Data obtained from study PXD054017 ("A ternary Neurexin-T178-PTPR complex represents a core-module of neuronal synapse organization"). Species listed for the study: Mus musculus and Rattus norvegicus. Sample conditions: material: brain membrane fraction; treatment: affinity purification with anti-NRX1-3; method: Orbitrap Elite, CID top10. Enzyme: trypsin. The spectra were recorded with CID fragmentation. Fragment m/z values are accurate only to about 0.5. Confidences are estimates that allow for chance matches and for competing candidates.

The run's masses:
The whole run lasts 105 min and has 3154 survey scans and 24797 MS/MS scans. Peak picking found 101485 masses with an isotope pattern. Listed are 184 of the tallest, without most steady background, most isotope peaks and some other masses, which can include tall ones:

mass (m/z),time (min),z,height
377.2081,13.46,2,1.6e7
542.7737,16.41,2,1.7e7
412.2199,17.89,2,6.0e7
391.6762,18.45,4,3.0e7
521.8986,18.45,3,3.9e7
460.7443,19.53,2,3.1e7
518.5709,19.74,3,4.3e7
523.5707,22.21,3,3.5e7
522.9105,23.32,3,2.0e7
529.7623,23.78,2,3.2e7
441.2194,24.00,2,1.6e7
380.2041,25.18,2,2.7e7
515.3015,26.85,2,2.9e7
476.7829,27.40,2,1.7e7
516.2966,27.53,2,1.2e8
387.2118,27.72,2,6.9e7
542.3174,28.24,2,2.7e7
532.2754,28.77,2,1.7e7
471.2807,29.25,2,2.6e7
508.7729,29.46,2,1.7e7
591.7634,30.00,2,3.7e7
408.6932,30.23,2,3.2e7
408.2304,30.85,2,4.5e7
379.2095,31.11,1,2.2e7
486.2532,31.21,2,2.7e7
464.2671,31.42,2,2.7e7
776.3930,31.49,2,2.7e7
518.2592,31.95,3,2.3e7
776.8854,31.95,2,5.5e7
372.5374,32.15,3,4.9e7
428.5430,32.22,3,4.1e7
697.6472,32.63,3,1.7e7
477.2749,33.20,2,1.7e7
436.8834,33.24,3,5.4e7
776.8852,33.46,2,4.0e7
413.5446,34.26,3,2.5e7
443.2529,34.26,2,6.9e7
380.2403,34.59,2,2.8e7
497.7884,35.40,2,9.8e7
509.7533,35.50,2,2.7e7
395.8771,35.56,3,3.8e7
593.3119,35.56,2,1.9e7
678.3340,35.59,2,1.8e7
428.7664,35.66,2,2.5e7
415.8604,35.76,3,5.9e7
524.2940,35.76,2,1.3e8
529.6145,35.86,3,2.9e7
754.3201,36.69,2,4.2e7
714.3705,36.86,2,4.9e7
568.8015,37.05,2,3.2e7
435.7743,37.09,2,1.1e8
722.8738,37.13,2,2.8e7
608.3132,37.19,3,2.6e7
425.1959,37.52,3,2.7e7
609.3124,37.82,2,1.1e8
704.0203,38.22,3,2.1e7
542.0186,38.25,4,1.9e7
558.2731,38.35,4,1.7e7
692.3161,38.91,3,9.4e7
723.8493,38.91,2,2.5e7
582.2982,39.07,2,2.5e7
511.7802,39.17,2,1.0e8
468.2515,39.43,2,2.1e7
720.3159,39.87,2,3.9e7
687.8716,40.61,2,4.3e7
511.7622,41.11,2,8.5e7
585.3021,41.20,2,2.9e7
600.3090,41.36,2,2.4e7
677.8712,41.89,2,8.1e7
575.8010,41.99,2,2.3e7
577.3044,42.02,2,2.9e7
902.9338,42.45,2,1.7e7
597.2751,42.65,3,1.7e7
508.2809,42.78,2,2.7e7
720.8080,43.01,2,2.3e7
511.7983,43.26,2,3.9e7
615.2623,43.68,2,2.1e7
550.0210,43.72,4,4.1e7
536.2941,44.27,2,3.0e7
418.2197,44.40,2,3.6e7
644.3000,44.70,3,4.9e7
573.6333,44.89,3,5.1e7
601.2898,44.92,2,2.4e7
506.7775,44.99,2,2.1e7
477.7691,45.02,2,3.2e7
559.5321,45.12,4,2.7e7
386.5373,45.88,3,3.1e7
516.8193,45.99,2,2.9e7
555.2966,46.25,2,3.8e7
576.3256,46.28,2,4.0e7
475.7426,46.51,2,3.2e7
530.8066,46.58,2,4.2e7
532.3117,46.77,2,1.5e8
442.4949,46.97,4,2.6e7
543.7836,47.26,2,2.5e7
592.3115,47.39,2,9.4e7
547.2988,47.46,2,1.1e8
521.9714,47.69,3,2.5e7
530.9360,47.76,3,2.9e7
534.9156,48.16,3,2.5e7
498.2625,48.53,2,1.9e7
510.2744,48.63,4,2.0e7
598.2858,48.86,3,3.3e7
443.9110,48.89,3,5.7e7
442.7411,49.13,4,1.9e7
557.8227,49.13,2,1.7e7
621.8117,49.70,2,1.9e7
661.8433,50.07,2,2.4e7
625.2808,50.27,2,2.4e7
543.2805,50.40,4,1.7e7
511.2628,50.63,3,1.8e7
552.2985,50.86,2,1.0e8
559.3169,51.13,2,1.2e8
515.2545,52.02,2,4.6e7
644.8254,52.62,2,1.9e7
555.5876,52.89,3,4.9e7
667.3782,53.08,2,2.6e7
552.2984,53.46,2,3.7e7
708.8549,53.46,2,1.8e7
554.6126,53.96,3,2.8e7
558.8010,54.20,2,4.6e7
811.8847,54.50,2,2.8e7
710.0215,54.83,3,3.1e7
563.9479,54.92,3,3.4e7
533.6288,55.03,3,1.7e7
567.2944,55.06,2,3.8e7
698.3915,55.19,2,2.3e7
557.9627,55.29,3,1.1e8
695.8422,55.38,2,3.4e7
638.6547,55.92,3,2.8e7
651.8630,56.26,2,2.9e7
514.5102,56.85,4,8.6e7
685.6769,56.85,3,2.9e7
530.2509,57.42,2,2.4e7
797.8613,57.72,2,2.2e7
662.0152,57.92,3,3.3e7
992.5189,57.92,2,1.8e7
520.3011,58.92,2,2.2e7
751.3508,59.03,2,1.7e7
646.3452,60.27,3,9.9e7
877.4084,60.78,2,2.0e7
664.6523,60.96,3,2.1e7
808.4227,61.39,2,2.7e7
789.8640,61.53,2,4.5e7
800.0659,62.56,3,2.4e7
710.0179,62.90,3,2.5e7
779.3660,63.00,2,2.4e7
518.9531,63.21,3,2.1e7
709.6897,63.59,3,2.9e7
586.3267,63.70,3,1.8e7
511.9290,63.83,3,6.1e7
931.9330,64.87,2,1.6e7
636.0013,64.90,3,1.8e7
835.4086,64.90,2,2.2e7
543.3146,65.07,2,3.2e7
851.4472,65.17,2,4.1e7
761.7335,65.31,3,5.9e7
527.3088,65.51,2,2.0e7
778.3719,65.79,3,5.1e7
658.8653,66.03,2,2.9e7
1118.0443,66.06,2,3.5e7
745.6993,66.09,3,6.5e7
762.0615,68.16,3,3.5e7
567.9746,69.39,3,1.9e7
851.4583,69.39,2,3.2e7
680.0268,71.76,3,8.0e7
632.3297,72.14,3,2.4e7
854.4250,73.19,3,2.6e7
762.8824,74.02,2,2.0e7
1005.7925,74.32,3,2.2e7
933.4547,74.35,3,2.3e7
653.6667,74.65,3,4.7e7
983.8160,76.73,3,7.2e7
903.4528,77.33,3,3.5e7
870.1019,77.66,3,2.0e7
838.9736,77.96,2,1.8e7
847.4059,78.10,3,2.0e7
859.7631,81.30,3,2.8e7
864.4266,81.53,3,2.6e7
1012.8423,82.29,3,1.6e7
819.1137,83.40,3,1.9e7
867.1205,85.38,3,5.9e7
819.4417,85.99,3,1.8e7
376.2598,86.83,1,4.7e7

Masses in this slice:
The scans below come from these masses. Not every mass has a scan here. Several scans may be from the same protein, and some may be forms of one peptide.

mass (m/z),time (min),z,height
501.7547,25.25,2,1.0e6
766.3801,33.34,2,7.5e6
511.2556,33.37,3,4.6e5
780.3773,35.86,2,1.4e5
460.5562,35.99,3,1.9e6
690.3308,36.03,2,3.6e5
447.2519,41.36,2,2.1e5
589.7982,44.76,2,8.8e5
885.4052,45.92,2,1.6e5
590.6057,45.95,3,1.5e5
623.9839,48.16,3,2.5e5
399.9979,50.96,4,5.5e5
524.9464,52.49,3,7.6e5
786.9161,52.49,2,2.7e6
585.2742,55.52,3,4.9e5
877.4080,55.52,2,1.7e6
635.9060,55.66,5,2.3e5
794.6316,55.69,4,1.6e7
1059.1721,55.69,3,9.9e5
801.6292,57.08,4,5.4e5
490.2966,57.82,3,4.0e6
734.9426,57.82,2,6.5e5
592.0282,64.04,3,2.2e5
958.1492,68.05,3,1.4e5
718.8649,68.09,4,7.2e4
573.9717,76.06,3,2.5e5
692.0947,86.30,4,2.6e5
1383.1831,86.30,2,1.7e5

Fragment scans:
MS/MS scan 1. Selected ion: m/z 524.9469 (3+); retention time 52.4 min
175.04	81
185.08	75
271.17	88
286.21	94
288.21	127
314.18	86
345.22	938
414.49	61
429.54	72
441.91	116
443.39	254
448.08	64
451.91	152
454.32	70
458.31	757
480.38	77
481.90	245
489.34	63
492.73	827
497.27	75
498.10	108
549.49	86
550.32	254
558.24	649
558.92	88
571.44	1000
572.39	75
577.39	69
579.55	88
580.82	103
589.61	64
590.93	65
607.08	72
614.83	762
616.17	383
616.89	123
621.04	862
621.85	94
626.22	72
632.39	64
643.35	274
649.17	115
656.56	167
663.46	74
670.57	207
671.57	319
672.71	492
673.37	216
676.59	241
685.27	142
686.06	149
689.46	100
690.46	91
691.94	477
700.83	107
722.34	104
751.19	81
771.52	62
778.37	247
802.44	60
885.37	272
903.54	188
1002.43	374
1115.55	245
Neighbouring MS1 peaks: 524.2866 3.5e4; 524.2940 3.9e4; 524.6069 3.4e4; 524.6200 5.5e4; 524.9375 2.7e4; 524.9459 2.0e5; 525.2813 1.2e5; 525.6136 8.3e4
Explained peaks:
- y1, 175.04
- y2-NH3, 271.17
- y5 2+, 286.21
- y2, 288.21
- y3, 345.22
- y8-H2O 2+, 441.91
- b9-H2O 2+, 443.39
- y4, 458.31
- b10-H2O 2+, 492.73
- b11-H2O 2+, 549.49
- b11 2+, 558.24
- y5, 571.44
- b12 2+, 614.83
- b13 2+, 643.35
- y12-H2O 2+, 656.56
- y6, 670.57
- b7, 673.37
- y13 2+, 700.83
- y7, 771.52
- b8, 802.44
- b9-H2O, 885.37
- b9, 903.54
- b10, 1002.43
- b11, 1115.55
Top candidate: TAAGENEETVIIGLR
Match confidence: confident, 99%
Next best: none

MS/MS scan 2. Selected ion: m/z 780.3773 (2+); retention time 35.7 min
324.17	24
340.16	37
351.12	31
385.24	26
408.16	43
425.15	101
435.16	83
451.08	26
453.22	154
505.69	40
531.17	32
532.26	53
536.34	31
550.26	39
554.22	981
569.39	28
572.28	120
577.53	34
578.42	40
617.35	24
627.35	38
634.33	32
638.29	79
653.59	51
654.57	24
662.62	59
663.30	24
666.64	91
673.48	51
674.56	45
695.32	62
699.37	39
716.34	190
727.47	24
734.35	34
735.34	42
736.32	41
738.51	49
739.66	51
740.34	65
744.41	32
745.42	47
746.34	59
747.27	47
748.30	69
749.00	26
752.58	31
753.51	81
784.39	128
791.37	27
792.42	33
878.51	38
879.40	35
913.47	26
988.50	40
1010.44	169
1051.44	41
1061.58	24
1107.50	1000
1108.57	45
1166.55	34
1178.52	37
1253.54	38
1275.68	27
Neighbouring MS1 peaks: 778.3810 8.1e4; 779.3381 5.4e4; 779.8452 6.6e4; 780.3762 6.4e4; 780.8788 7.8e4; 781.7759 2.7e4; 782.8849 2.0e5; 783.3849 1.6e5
Explained peaks:
- a6, 425.15
- b6-H2O, 435.16
- b6, 453.22
- y9 2+, 505.69
- b7-H2O, 532.26
- b7, 550.26
- y10 2+, 554.22
- y5, 572.28
- y12 2+, 638.29
- y13 2+, 666.64
- y14 2+, 695.32
- y7, 784.39
- y8, 913.47
- b11, 988.50
- y9, 1010.44
- y10, 1107.50
- y10 isotope, 1108.57
- y11, 1178.52
- y12, 1275.68
Top candidate: GLGGPAPPEPDS(+27.99)GPQR
Match confidence: fairly confident, 85%
Next best: something else (doubtful, 15%)

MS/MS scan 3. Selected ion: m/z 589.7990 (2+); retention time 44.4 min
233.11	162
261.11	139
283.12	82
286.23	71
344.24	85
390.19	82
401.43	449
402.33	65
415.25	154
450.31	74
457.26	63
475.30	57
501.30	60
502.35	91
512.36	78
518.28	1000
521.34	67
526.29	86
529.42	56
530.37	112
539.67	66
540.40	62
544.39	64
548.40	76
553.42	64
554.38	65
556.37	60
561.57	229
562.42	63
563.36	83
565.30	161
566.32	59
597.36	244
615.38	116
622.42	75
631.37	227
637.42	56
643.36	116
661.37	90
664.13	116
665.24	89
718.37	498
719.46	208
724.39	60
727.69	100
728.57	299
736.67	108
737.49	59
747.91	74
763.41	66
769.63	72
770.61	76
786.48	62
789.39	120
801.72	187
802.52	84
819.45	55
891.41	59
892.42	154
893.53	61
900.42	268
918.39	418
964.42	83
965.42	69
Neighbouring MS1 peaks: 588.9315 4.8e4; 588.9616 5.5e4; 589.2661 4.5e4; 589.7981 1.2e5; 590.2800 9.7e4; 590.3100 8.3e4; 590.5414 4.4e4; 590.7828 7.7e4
Explained peaks:
- a2, 233.11
- y2 or b2, 261.11
- b3, 390.19
- y4-NH3, 501.30
- y4, 518.28
- b5, 548.40
- y5, 631.37
- b6-H2O, 643.36
- b6, 661.37
- y6, 718.37
- y6 isotope, 719.46
- y7, 789.39
- b8-H2O or y8-H2O, 900.42
- y8, 918.39
Top candidate: FIT(+27.99)ASLPC(+57.02)NK
Match confidence: leaning, 80%
Next best: (+27.99)-FITASLPC(+57.02)NK (doubtful, 5%); something else (doubtful, 15%)
The site of the modification is ambiguous.

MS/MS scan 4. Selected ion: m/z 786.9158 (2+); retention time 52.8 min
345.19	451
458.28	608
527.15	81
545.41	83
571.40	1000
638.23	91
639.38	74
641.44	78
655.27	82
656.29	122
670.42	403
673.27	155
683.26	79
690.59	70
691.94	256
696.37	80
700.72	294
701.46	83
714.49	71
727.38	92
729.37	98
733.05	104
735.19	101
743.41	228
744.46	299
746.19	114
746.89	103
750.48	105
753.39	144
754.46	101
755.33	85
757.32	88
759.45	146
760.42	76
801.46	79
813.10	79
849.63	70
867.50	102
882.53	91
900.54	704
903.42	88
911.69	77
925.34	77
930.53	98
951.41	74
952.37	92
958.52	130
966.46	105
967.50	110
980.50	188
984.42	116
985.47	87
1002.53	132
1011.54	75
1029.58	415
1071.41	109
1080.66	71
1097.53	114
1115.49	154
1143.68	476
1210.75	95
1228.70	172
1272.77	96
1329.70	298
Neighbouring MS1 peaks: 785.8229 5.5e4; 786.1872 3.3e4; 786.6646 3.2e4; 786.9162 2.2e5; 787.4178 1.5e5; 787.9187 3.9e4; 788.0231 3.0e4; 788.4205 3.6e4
The same neutral mass as scan 1, at another charge and at about the same time. Recurring here: scan 1's b7, b9, b10, b11, y3, y4, y5 and y6.
Explained peaks:
- y3, 345.19
- y4, 458.28
- b6-NH3, 527.15
- y5, 571.40
- b7-H2O, 655.27
- b7-NH3, 656.29
- y6, 670.42
- b7, 673.27
- y8-H2O, 882.53
- y8, 900.54
- b9, 903.42
- b10-H2O, 984.42
- b10-H2O isotope, 985.47
- b10, 1002.53
- y9-H2O, 1011.54
- y9, 1029.58
- b11-H2O, 1097.53
- b11, 1115.49
- y10, 1143.68
- b12, 1228.70
- y11, 1272.77
- y12, 1329.70
Top candidate: TAAGENEETVIIGLR
Match confidence: confident, 99%
Next best: none

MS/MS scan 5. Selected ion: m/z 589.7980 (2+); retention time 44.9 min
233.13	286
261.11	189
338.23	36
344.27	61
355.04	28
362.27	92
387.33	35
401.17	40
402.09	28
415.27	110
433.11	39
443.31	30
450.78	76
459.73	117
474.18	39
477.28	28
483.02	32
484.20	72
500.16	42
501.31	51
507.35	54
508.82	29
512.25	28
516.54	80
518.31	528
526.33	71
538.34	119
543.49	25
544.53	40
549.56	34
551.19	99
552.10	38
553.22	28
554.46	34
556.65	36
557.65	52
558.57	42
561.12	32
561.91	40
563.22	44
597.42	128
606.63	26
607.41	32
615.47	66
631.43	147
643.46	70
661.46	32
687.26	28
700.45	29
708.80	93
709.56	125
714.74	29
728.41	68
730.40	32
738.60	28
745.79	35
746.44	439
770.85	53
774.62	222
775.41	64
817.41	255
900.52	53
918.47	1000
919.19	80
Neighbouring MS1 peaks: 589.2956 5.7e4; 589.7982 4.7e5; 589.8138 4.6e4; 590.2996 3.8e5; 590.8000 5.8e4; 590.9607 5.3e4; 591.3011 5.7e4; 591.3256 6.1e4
Explained peaks:
- a2, 233.13
- y2 or b2, 261.11
- b3-H2O, 344.27
- b3, 362.27
- b4-H2O, 415.27
- y8 2+, 459.73
- y4-NH3, 501.31
- y9 2+, 516.54
- y4, 518.31
- y5, 631.43
- b6-H2O, 643.46
- b6, 661.46
- y6-H2O, 728.41
- a7, 730.40
- y6, 746.44
- y7, 817.41
- y8, 918.47
Top candidate: FITAS(+27.99)LPC(+57.02)NK
Match confidence: fairly confident, 90%
Next best: none

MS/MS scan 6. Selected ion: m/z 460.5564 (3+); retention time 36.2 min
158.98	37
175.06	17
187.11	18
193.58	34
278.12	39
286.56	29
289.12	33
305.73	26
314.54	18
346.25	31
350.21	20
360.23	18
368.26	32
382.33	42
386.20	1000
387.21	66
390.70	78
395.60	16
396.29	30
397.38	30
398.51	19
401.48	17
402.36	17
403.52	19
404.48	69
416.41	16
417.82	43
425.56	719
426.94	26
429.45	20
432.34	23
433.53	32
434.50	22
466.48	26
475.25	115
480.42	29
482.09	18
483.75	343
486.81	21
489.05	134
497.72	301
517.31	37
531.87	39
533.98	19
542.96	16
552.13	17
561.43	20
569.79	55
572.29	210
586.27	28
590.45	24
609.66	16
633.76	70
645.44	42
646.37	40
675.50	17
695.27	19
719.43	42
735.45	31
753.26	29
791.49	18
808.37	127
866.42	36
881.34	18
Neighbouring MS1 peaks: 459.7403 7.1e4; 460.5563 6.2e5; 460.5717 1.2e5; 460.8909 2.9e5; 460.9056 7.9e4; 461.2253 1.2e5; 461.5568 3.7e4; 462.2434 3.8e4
Explained peaks:
- y3 2+, 193.58
- y2, 289.12
- y3, 386.20
- y3 isotope, 387.21
- y6 2+, 432.34
- b7 2+, 497.72
- b4, 517.31
- y8 2+, 569.79
- y4, 572.29
- y9 2+, 633.76
- b5, 645.44
- y5, 735.45
- b6, 808.37
Top candidate: IKC(+57.02)DQYWPNR
Match confidence: confident, 99%
Next best: none

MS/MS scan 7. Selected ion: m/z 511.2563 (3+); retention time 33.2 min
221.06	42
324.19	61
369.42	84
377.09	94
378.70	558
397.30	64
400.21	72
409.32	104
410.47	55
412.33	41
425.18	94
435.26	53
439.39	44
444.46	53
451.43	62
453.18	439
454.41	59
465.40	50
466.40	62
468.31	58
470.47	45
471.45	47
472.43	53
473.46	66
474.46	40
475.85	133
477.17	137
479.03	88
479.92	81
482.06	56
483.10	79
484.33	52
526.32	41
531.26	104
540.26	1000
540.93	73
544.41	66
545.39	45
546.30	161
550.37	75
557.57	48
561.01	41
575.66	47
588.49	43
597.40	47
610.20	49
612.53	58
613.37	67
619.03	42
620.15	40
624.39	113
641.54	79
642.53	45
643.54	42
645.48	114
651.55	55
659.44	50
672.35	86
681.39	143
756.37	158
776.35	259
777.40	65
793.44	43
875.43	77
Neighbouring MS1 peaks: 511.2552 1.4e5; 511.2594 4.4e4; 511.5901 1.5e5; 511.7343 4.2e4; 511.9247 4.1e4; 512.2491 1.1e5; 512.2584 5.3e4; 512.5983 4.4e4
Compared with scan 2, the neutral mass is about 27.99 Da lighter. The peaks in common include scan 2's b6 and b7. Moved by the same mass, divided by the ion's charge: scan 2's y7 to 756.37, y10 2+ to 540.26, y12 2+ to 624.39, y14 2+ to 681.39.
Explained peaks:
- b8 2+, 324.19
- y7 2+, 378.70
- y3, 400.21
- a6, 425.18
- b6-H2O, 435.26
- b6, 453.18
- y10-H2O 2+, 531.26
- y10 2+, 540.26
- b7, 550.37
- y12 2+, 624.39
- y14-H2O 2+, 672.35
- y14 2+, 681.39
- y7, 756.37
- b9, 776.35
- b9 isotope, 777.40
Top candidate: GLGGPAPPEPDSGPQR
Match confidence: confident, 99%
Next best: none

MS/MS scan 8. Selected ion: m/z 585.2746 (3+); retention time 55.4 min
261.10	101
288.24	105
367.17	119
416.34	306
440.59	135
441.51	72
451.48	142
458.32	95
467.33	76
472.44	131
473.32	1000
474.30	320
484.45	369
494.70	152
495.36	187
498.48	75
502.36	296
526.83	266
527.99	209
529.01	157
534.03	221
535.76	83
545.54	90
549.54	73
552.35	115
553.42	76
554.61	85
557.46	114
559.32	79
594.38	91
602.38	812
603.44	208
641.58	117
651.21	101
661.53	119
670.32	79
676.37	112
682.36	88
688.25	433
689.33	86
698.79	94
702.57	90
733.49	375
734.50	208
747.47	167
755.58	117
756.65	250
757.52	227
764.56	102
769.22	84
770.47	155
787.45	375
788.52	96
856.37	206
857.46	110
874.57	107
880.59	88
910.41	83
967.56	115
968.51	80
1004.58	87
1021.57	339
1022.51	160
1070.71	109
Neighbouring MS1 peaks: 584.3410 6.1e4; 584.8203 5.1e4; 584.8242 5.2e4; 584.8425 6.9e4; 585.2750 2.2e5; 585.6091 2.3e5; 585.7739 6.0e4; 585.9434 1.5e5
Explained peaks:
- y2, 288.24
- y4, 416.34
- y5, 473.32
- y5 isotope, 474.30
- y9 2+, 484.45
- b9-H2O 2+, 502.36
- y10 2+, 534.03
- y6, 602.38
- y6 isotope, 603.44
- b11 2+, 641.58
- b6, 688.25
- b6 isotope, 689.33
- y13 2+ or b13 2+, 698.79
- y7, 733.49
- y7 isotope, 734.50
- y14 2+, 756.65
- b7, 787.45
- b7 isotope, 788.52
- b8, 874.57
- y8, 880.59
- y9, 967.56
- y9 isotope, 968.51
- b9, 1021.57
- b9 isotope, 1022.51
Top candidate: LEDTNDVSFMEGGALR
Match confidence: confident, 99%
Next best: none

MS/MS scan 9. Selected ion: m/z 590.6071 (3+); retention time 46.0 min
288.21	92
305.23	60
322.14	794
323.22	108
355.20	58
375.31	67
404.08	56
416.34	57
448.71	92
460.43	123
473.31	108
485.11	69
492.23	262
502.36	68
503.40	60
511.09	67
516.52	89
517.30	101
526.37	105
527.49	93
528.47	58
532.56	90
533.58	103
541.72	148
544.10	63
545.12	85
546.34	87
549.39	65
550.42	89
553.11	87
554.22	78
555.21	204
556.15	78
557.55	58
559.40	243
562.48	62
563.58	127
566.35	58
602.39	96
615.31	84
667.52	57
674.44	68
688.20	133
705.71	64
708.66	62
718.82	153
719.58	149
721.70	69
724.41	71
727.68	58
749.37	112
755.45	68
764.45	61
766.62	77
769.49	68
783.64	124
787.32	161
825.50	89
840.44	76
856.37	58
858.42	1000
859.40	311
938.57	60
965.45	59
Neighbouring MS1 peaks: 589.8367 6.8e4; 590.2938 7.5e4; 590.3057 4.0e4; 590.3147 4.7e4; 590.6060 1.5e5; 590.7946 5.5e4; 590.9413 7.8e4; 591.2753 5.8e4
Against scan 8, the neutral mass is about 16.00 Da heavier. Shared peaks include scan 8's b6, b7, y2, y4, y5 and y6. Shifted by that mass, divided by the ion's charge: that scan's y7 to 749.37, y9 2+ to 492.23, y10 2+ to 541.72, y14 2+ to 764.45.
Explained peaks:
- y2, 288.21
- y4, 416.34
- y8 2+, 448.71
- y5, 473.31
- y9 2+, 492.23
- y10 2+, 541.72
- b5-H2O, 555.21
- y6, 602.39
- b6, 688.20
- y7, 749.37
- y14 2+, 764.45
- b7, 787.32
- b8-H2O, 856.37
- y9-H2O, 965.45
Top candidate: LEDTNDVSFM(+15.99)EGGALR
Match confidence: confident, 99%
Next best: none

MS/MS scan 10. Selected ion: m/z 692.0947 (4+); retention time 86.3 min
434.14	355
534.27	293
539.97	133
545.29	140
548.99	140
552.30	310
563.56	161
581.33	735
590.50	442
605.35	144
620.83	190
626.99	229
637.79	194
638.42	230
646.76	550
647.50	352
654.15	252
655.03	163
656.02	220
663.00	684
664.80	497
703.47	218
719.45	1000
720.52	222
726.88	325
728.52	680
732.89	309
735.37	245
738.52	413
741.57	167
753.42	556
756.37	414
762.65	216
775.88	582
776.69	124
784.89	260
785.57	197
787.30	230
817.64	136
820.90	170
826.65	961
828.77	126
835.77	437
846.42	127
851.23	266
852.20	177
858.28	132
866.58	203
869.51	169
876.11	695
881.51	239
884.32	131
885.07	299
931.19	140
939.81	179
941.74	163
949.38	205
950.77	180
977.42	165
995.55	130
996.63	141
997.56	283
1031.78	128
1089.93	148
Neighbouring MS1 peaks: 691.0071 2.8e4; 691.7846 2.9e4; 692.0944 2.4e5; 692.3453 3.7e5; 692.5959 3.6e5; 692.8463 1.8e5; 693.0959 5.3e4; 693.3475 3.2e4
Explained peaks:
- y3, 434.14
- b5-H2O, 534.27
- b5, 552.30
- y4, 581.33
- b12 2+, 656.02
- y12 2+, 728.52
- y6-H2O, 735.37
- y6, 753.42
- b7, 756.37
- y13 2+, 784.89
- y14 2+, 835.77
- y7, 866.58
- b8, 869.51
- y15 2+, 885.07
- b17 2+, 950.77
- y8, 995.55
- b9, 997.56
Top candidate: GTETYGFIQVTLLDTMELATFC(+57.02)VR
Match confidence: confident, 99%
Next best: none

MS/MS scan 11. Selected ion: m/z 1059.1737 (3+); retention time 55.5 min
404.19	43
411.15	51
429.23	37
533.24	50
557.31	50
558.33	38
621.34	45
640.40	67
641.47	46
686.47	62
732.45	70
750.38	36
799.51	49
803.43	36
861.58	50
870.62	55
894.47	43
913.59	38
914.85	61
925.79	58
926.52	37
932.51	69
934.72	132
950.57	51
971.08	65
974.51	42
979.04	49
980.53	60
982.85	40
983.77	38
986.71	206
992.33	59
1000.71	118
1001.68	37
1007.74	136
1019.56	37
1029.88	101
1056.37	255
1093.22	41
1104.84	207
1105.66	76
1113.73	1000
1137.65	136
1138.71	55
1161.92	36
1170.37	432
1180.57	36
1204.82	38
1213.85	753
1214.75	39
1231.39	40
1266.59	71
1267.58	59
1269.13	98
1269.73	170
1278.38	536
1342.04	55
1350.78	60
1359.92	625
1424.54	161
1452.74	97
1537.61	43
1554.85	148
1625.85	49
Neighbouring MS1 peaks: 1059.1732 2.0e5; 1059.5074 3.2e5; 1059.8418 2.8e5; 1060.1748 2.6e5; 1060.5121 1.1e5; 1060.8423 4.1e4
Explained peaks:
- y5, 557.31
- b5, 621.34
- y6, 686.47
- b6-H2O, 732.45
- b6, 750.38
- y7, 799.51
- y8, 913.59
- b8-H2O, 932.51
- b8, 950.57
- y16 2+, 979.04
- y25-H2O 3+, 986.71
- y9, 1000.71
- y9 isotope, 1001.68
- y17 2+, 1007.74
- y18 2+, 1056.37
- y19-H2O 2+, 1104.84
- y19 2+, 1113.73
- y10, 1137.65
- y10 isotope, 1138.71
- y20 2+, 1170.37
- y21 2+, 1213.85
- y11, 1266.59
- y11 isotope, 1267.58
- y22-H2O 2+, 1269.13
- y22 2+, 1278.38
- y23 2+, 1359.92
- y24 2+, 1424.54
- y12, 1452.74
Top candidate: LSQEYESIDPGQQFTWEHSNLEANKPK
Match confidence: confident, 99%
Next best: none

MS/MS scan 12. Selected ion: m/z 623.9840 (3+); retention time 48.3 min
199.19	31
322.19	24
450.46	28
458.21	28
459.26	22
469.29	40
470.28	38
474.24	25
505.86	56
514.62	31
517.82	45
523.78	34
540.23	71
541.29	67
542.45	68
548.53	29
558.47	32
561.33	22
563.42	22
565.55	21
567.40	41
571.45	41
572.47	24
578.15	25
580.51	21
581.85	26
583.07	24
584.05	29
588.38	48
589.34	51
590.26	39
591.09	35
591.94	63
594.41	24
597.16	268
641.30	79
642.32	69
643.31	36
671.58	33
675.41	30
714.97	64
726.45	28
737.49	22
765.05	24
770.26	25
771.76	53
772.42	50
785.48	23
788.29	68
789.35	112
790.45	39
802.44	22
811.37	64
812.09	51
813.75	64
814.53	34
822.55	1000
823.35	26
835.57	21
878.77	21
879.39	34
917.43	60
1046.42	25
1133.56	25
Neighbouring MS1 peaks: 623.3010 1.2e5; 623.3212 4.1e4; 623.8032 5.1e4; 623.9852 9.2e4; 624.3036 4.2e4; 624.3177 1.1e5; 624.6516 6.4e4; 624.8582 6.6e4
Explained peaks:
- a2, 199.19
- y4, 474.24
- y5, 589.34
- y12 2+, 714.97
- y14 2+, 822.55
Top candidate: LITNSEEIAFYN(+0.98)GNKR
Match confidence: leaning, 80%
Next best: LITNSEEIAFYNGN(+0.98)KR (doubtful, 5%)
The site of the modification is ambiguous.

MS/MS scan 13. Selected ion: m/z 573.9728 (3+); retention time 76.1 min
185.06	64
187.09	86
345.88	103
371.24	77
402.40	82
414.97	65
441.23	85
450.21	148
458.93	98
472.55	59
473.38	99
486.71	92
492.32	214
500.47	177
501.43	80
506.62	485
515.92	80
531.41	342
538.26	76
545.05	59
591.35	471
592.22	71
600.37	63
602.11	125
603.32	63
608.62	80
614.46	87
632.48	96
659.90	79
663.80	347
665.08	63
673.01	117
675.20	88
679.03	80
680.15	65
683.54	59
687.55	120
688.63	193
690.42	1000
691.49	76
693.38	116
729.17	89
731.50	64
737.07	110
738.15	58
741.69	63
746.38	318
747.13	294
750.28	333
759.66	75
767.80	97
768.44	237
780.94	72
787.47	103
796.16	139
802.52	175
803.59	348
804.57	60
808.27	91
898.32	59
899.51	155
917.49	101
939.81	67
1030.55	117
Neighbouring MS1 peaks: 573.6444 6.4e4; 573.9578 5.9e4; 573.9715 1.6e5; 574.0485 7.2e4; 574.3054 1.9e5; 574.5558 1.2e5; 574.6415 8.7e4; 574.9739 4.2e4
Explained peaks:
- b2, 185.06
- y6 2+, 345.88
- b3, 371.24
- y7 2+, 402.40
- b8-H2O 2+, 450.21
- y4, 492.32
- b9 2+, 515.92
- y5, 591.35
- y5 isotope, 592.22
- b5, 614.46
- y6, 690.42
- y6 isotope, 691.49
- b13 2+, 737.07
- y13 2+, 768.44
- b14 2+, 787.47
- y7, 803.59
- y7 isotope, 804.57
- b8, 917.49
- b9, 1030.55
Top candidate: ALWENN(+0.98)STIVVMLTK
Match confidence: leaning, 65%
Next best: ALWEN(+0.98)NSTIVVMLTK (doubtful, 35%)
The site of the modification is ambiguous.

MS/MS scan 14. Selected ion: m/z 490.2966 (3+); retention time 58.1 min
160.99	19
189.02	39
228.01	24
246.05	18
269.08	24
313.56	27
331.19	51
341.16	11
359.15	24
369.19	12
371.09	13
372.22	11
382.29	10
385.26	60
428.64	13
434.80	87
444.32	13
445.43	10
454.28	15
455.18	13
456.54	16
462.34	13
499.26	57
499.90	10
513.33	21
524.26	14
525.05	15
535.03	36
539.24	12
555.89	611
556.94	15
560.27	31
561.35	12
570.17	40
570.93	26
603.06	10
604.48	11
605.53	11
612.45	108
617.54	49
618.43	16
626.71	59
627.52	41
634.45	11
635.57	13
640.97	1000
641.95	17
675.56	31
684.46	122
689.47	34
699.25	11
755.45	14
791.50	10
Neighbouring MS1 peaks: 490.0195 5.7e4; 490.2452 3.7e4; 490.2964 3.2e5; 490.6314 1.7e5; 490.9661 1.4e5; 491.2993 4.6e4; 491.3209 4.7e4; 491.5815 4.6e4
Explained peaks:
- b2, 189.02
- b3-H2O, 228.01
- a4, 331.19
- b4, 359.15
- y3, 385.26
- y7 2+, 434.80
- y8 2+, 499.26
- y4, 513.33
- y9 2+, 555.89
- y10 2+, 612.45
- y11 2+, 640.97
- y12-H2O 2+, 675.56
- y12 2+, 684.46
Top candidate: TSGIIEIEIKPLR
Match confidence: confident, 99%
Next best: none

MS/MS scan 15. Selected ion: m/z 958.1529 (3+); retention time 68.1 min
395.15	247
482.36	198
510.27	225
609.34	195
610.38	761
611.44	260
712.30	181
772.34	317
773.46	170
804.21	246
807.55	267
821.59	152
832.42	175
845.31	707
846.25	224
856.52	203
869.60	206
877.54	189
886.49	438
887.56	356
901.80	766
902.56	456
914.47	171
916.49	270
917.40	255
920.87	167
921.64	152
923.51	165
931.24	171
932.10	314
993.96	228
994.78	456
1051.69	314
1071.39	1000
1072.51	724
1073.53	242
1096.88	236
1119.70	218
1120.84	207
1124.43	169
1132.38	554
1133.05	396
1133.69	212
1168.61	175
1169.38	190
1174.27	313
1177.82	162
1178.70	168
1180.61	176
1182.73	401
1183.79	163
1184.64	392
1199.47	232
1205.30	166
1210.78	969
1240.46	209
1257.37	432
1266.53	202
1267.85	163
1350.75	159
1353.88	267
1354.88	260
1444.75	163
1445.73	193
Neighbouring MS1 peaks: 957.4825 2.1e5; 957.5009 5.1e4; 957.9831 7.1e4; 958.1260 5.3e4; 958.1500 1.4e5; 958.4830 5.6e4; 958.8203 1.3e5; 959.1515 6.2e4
Explained peaks:
- y3, 395.15
- b4, 482.36
- y4, 510.27
- y5, 609.34
- b5, 610.38
- b5 isotope, 611.44
- y6, 772.34
- y6 isotope, 773.46
- y14 2+, 804.21
- b15 2+, 845.31
- y15 2+, 877.54
- y7, 886.49
- b16 2+, 901.80
- b18 2+, 993.96
- y9, 1071.39
- y9 isotope, 1072.51
- b10, 1119.70
- b20 2+, 1133.05
- y10, 1184.64
- b11, 1266.53
Top candidate: RVILQPLEGIM(+15.99)GSDYINANYVDGYR
Match confidence: confident, 98%
Next best: none

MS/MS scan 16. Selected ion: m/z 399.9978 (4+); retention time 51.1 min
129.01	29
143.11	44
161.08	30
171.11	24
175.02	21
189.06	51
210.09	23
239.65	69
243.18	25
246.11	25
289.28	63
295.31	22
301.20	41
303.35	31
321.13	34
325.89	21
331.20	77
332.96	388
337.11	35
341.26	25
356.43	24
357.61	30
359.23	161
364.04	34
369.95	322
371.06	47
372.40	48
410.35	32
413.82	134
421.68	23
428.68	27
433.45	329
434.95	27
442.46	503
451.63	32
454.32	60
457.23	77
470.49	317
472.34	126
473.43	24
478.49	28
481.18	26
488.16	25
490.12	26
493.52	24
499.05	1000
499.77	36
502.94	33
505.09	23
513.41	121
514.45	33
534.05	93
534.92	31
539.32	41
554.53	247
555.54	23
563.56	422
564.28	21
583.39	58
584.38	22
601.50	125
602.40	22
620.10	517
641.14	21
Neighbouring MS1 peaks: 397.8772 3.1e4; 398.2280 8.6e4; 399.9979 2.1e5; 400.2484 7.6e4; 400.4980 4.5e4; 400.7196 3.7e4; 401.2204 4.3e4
Against scan 14, the neutral mass is about 128.09 Da heavier. The peaks in common include scan 14's b2 and b4. Shifted by that mass, divided by the ion's charge: scan 14's y3 to 513.41 (y4 here), y7 2+ to 499.05 (y8 2+ here), y8 2+ to 563.56 (y9 2+ here), y9 2+ to 620.10 (y10 2+ here).
Explained peaks:
- b2, 189.06
- b3, 246.11
- y2, 303.35
- y8 3+, 332.96
- b4-H2O, 341.26
- b4, 359.23
- y7 2+, 442.46
- b5-H2O, 454.32
- b5, 472.34
- b5 isotope, 473.43
- y8 2+, 499.05
- y4, 513.41
- y4 isotope, 514.45
- b10-H2O 2+, 534.05
- y9-H2O 2+, 554.53
- y9 2+, 563.56
- b6, 601.50
- b6 isotope, 602.40
- y10 2+, 620.10
Top candidate: TSGIIEIEIKPLRK
Match confidence: confident, 99%
Next best: none

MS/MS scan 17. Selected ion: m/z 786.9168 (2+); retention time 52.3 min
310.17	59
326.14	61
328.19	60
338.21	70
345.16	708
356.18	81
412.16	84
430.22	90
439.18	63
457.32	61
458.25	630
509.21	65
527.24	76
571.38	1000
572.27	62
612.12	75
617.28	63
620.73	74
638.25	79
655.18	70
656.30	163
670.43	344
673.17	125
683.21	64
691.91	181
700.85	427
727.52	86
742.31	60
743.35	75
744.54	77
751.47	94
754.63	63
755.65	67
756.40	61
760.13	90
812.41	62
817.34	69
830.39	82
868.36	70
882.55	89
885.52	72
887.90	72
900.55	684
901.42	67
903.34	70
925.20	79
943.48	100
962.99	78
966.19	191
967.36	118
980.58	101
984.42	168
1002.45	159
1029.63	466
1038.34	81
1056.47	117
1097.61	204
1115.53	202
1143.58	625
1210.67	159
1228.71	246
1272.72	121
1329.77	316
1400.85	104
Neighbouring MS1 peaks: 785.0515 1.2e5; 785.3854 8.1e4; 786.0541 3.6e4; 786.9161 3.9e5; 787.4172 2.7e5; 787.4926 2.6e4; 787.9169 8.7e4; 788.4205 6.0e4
The same neutral mass as scan 1, in a different charge state and at about the same time. Shared peaks include that scan's b9, b10, b11, y3, y4, y5, y6 and y13 2+.
Explained peaks:
- y3-NH3, 328.19
- y3, 345.16
- b5-H2O, 412.16
- b5, 430.22
- y4, 458.25
- b6-NH3, 527.24
- y5, 571.38
- y5 isotope, 572.27
- b7-H2O, 655.18
- b7-NH3, 656.30
- y6, 670.43
- b7, 673.17
- y13-H2O 2+, 691.91
- y13 2+, 700.85
- y14-H2O 2+, 727.52
- y7-NH3, 754.63
- y8-H2O, 882.55
- y8, 900.55
- y8 isotope, 901.42
- b9, 903.34
- b10-H2O, 984.42
- b10, 1002.45
- y9, 1029.63
- b11-H2O, 1097.61
- b11, 1115.53
- y10, 1143.58
- b12-H2O, 1210.67
- b12, 1228.71
- y11, 1272.72
- y12, 1329.77
- y13, 1400.85
Top candidate: TAAGENEETVIIGLR
Match confidence: confident, 99%
Next best: none

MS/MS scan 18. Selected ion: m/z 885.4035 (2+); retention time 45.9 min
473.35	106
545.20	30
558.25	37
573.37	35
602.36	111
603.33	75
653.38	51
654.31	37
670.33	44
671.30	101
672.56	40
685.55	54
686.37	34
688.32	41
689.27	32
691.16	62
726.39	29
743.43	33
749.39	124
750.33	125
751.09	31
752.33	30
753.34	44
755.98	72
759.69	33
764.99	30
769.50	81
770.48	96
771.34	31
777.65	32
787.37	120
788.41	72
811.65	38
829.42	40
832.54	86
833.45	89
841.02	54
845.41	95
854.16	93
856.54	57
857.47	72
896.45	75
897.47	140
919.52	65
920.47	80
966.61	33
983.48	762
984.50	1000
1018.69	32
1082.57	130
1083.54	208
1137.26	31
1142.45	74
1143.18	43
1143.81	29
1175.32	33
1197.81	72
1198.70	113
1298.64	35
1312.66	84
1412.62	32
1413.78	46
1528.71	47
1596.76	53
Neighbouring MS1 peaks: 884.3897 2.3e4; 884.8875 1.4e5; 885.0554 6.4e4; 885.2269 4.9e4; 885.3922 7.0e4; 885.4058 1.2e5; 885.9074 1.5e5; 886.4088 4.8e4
The same neutral mass as scan 9, in a different charge state and at about the same time. Recurring here: scan 9's b6, b7, y5, y6 and y7.
Explained peaks:
- y5, 473.35
- a5, 545.20
- b5, 573.37
- y6, 602.36
- b6-H2O, 670.33
- b6-NH3, 671.30
- b6, 688.32
- y7, 749.39
- b7-H2O, 769.50
- b7-NH3, 770.48
- b7-NH3 isotope, 771.34
- b7, 787.37
- b7 isotope, 788.41
- b8-H2O, 856.54
- b8-NH3, 857.47
- y8, 896.45
- y9, 983.48
- y10, 1082.57
- y13, 1412.62
Top candidate: LEDTNDVSFM(+15.99)EGGALR
Match confidence: confident, 99%
Next best: none

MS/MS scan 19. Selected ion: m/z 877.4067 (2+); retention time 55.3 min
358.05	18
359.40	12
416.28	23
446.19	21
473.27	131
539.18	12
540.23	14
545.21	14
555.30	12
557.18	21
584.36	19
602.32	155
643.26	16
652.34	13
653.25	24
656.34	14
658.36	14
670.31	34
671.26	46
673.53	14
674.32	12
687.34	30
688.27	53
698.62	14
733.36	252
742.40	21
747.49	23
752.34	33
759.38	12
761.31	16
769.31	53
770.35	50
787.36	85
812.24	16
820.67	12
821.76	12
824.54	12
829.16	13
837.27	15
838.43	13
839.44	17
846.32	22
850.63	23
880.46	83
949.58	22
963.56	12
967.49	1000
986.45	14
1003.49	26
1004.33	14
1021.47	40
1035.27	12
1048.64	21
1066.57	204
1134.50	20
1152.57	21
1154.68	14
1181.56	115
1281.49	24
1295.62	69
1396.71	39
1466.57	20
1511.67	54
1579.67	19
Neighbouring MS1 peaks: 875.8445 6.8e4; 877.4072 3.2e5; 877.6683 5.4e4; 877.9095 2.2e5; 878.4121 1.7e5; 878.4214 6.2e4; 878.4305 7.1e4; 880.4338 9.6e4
Same neutral mass as scan 8, at another charge and at about the same time. Shared peaks include that scan's b7, b9, y4, y5, y6, y7, y8 and y9.
Explained peaks:
- y4, 416.28
- y5, 473.27
- y6, 602.32
- b6-H2O, 670.31
- b6-NH3, 671.26
- b6, 688.27
- y7, 733.36
- y14-H2O 2+, 747.49
- b7-H2O, 769.31
- b7, 787.36
- a8, 846.32
- y8, 880.46
- y9-H2O, 949.58
- y9, 967.49
- b9-H2O, 1003.49
- b9-H2O isotope, 1004.33
- b9, 1021.47
- y10-H2O, 1048.64
- y10, 1066.57
- b10, 1152.57
- y11, 1181.56
- b11, 1281.49
- y12, 1295.62
- y13, 1396.71
- y14, 1511.67
- b15, 1579.67
Top candidate: LEDTNDVSFMEGGALR
Match confidence: confident, 99%
Next best: none

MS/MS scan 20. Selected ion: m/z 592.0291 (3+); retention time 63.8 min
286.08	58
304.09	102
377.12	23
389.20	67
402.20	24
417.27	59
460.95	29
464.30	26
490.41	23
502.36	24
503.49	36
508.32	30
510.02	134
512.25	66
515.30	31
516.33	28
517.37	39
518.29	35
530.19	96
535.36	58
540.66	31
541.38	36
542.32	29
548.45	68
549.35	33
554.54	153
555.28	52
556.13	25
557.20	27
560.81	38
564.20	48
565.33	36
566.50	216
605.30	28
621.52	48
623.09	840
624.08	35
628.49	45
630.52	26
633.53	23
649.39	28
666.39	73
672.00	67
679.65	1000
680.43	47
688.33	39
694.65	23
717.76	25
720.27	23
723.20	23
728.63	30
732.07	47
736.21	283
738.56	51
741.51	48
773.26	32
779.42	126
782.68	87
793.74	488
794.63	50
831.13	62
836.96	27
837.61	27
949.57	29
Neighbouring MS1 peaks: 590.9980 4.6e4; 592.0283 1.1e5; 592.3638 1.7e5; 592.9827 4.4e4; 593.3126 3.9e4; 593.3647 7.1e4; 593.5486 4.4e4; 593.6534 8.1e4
Explained peaks:
- b3, 304.09
- b4, 417.27
- y8 2+, 510.02
- b5, 530.19
- y9 2+, 566.50
- y10 2+, 623.09
- y11 2+, 679.65
- y12 2+, 736.21
- y13 2+, 793.74
Top candidate: TSDIIILPHIILNRR
Match confidence: confident, 99%
Next best: none

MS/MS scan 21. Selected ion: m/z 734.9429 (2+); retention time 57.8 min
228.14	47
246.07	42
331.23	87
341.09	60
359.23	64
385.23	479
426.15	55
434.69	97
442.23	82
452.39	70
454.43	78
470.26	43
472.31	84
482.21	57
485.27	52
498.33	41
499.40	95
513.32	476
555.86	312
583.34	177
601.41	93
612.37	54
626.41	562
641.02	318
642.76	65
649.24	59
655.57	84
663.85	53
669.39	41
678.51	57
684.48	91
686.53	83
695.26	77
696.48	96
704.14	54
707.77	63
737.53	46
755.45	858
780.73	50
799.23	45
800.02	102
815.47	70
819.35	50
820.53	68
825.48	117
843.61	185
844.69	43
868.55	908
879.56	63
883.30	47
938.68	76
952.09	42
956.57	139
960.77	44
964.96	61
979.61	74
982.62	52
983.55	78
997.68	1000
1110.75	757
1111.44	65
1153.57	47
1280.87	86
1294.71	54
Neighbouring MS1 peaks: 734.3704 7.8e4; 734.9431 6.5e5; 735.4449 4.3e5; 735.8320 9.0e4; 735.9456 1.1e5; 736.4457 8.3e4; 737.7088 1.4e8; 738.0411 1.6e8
Same neutral mass as scan 14, in a different charge state and at about the same time. Recurring here: that scan's b4, y3, y4, y7 2+, y8 2+, y9 2+, y11 2+ and y12 2+.
Explained peaks:
- b3-H2O, 228.14
- b3, 246.07
- a4, 331.23
- b4-H2O, 341.09
- b4, 359.23
- y3, 385.23
- y7 2+, 434.69
- b5-H2O, 454.43
- b5, 472.31
- y8 2+, 499.40
- y4, 513.32
- y9 2+, 555.86
- b6-H2O, 583.34
- b6, 601.41
- y5, 626.41
- y11 2+, 641.02
- y12 2+, 684.48
- a7, 686.53
- b7-H2O, 696.48
- y6-H2O, 737.53
- y6, 755.45
- a8, 815.47
- b8-H2O, 825.48
- b8, 843.61
- b8 isotope, 844.69
- y7, 868.55
- b9-H2O, 938.68
- b9, 956.57
- y8-H2O, 979.61
- y8, 997.68
- y9, 1110.75
- y11, 1280.87
- b12, 1294.71
Top candidate: TSGIIEIEIKPLR
Match confidence: confident, 99%
Next best: none

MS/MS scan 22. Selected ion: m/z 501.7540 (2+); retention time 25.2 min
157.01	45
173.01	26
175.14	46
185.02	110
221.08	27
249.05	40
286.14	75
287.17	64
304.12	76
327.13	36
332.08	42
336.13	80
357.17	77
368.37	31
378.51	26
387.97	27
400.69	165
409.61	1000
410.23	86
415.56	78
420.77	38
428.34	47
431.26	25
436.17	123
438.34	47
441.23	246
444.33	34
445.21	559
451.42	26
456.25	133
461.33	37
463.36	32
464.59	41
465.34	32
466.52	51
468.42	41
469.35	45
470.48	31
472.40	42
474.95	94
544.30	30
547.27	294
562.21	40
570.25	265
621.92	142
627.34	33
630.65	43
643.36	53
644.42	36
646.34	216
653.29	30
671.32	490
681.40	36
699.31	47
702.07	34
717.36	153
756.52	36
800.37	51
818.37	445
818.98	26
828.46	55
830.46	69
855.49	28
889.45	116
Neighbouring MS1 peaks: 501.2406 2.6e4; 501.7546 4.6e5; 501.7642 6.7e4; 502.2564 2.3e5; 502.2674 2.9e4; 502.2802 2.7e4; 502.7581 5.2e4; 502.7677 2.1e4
Explained peaks:
- y1, 175.14
- b2, 185.02
- y6-H2O 2+, 400.69
- y6 2+, 409.61
- y7-H2O 2+, 436.17
- y3, 441.23
- y7 2+, 445.21
- b5-H2O, 544.30
- b5, 562.21
- y4, 570.25
- y5-H2O, 653.29
- y5, 671.32
- b6-H2O, 681.40
- b6, 699.31
- y6, 818.37
- b7, 828.46
- y7, 889.45
Top candidate: IAFTEHER
Match confidence: confident, 99%
Next best: none

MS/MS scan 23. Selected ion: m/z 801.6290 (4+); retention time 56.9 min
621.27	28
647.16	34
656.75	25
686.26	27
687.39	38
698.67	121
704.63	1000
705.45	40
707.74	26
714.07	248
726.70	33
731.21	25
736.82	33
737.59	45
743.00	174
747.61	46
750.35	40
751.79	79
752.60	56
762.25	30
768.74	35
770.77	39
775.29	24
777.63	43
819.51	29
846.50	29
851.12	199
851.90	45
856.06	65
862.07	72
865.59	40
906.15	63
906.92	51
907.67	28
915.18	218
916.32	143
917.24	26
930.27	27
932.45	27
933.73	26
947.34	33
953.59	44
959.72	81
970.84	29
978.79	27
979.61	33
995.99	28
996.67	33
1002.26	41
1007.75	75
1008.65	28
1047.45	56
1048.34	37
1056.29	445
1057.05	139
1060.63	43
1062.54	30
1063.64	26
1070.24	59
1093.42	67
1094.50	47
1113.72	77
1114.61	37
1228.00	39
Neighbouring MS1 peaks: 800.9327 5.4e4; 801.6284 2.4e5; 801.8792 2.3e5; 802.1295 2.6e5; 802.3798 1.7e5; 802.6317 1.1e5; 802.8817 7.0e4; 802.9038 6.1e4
Relative to scan 11, the neutral mass is about 27.99 Da heavier. Recurring here: scan 11's b5, b6 and y18 2+.
Explained peaks:
- b5, 621.27
- y18-H2O 3+ or y18-NH3 3+, 698.67
- y18 3+, 704.63
- y19 3+, 743.00
- b6, 750.35
- y14 2+, 851.12
- y15 2+, 915.18
- y18 2+, 1056.29
- b9, 1093.42
- b9 isotope, 1094.50
Top candidate: LSQEYES(+27.99)IDPGQQFTWEHSNLEANKPK
Match confidence: leaning, 70%
Next best: (+27.99)-LSQEYESIDPGQQFTWEHSNLEANKPK (doubtful, 5%); something else (doubtful, 25%)
The site of the modification is ambiguous.

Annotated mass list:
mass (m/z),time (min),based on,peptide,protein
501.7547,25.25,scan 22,IAFTEHER,Cnnm2
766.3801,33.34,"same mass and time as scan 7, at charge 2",GLGGPAPPEPDSGPQR,Cnnm2
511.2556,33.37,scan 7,GLGGPAPPEPDSGPQR,Cnnm2
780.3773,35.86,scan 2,GLGGPAPPEPDS(+27.99)GPQR,Cnnm2
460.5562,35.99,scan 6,IKC(+57.02)DQYWPNR,Ptprs
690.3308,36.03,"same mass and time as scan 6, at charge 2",IKC(+57.02)DQYWPNR,Ptprs
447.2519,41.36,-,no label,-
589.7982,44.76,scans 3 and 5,FITAS(+27.99)LPC(+57.02)NK,Ptprs
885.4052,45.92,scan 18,LEDTNDVSFM(+15.99)EGGALR,Cnnm2
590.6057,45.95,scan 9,LEDTNDVSFM(+15.99)EGGALR,Cnnm2
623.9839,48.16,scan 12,LITNSEEIAFYN(+0.98)GNKR (site uncertain),Abcd3
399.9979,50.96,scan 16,TSGIIEIEIKPLRK,Cnnm2
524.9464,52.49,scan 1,TAAGENEETVIIGLR,Cnnm2
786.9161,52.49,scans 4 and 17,TAAGENEETVIIGLR,Cnnm2
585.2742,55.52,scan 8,LEDTNDVSFMEGGALR,Cnnm2
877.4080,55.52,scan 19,LEDTNDVSFMEGGALR,Cnnm2
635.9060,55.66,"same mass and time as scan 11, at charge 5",LSQEYESIDPGQQFTWEHSNLEANKPK,Ptprs
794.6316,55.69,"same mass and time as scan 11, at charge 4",LSQEYESIDPGQQFTWEHSNLEANKPK,Ptprs
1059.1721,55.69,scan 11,LSQEYESIDPGQQFTWEHSNLEANKPK,Ptprs
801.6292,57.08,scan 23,LSQEYES(+27.99)IDPGQQFTWEHSNLEANKPK (uncertain),"Ptprs, if the peptide is right"
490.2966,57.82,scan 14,TSGIIEIEIKPLR,Cnnm2
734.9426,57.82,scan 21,TSGIIEIEIKPLR,Cnnm2
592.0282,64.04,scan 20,TSDIIILPHIILNRR,Cnnm2
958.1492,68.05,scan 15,RVILQPLEGIM(+15.99)GSDYINANYVDGYR,Ptprs
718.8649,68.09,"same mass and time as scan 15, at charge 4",RVILQPLEGIM(+15.99)GSDYINANYVDGYR,Ptprs
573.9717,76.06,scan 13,ALWENN(+0.98)STIVVMLTK (site uncertain),Ptprs
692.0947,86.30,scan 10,GTETYGFIQVTLLDTMELATFC(+57.02)VR,Ptprs
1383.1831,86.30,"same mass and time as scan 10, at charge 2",GTETYGFIQVTLLDTMELATFC(+57.02)VR,Ptprs

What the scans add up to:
- Scans 1, 2, 4, 7, 8, 9, 14, 16, 17, 18, 19, 20, 21 and 22: 7 peptides of Metal transporter CNNM2 (Cnnm2, Q3TWN3). These scans cover residues 64-94, 118-125, 134-149 and 154-182 of its 875 residues.
- Scans 3, 5, 6, 10, 11, 13 and 15: 6 peptides of Receptor-type tyrosine-protein phosphatase S (Ptprs, B0V2N1). These scans cover residues 1352-1378, 1391-1415, 1458-1491, 1656-1665 and 1726-1740 of its 1907 residues. Scan 23 may belong here too.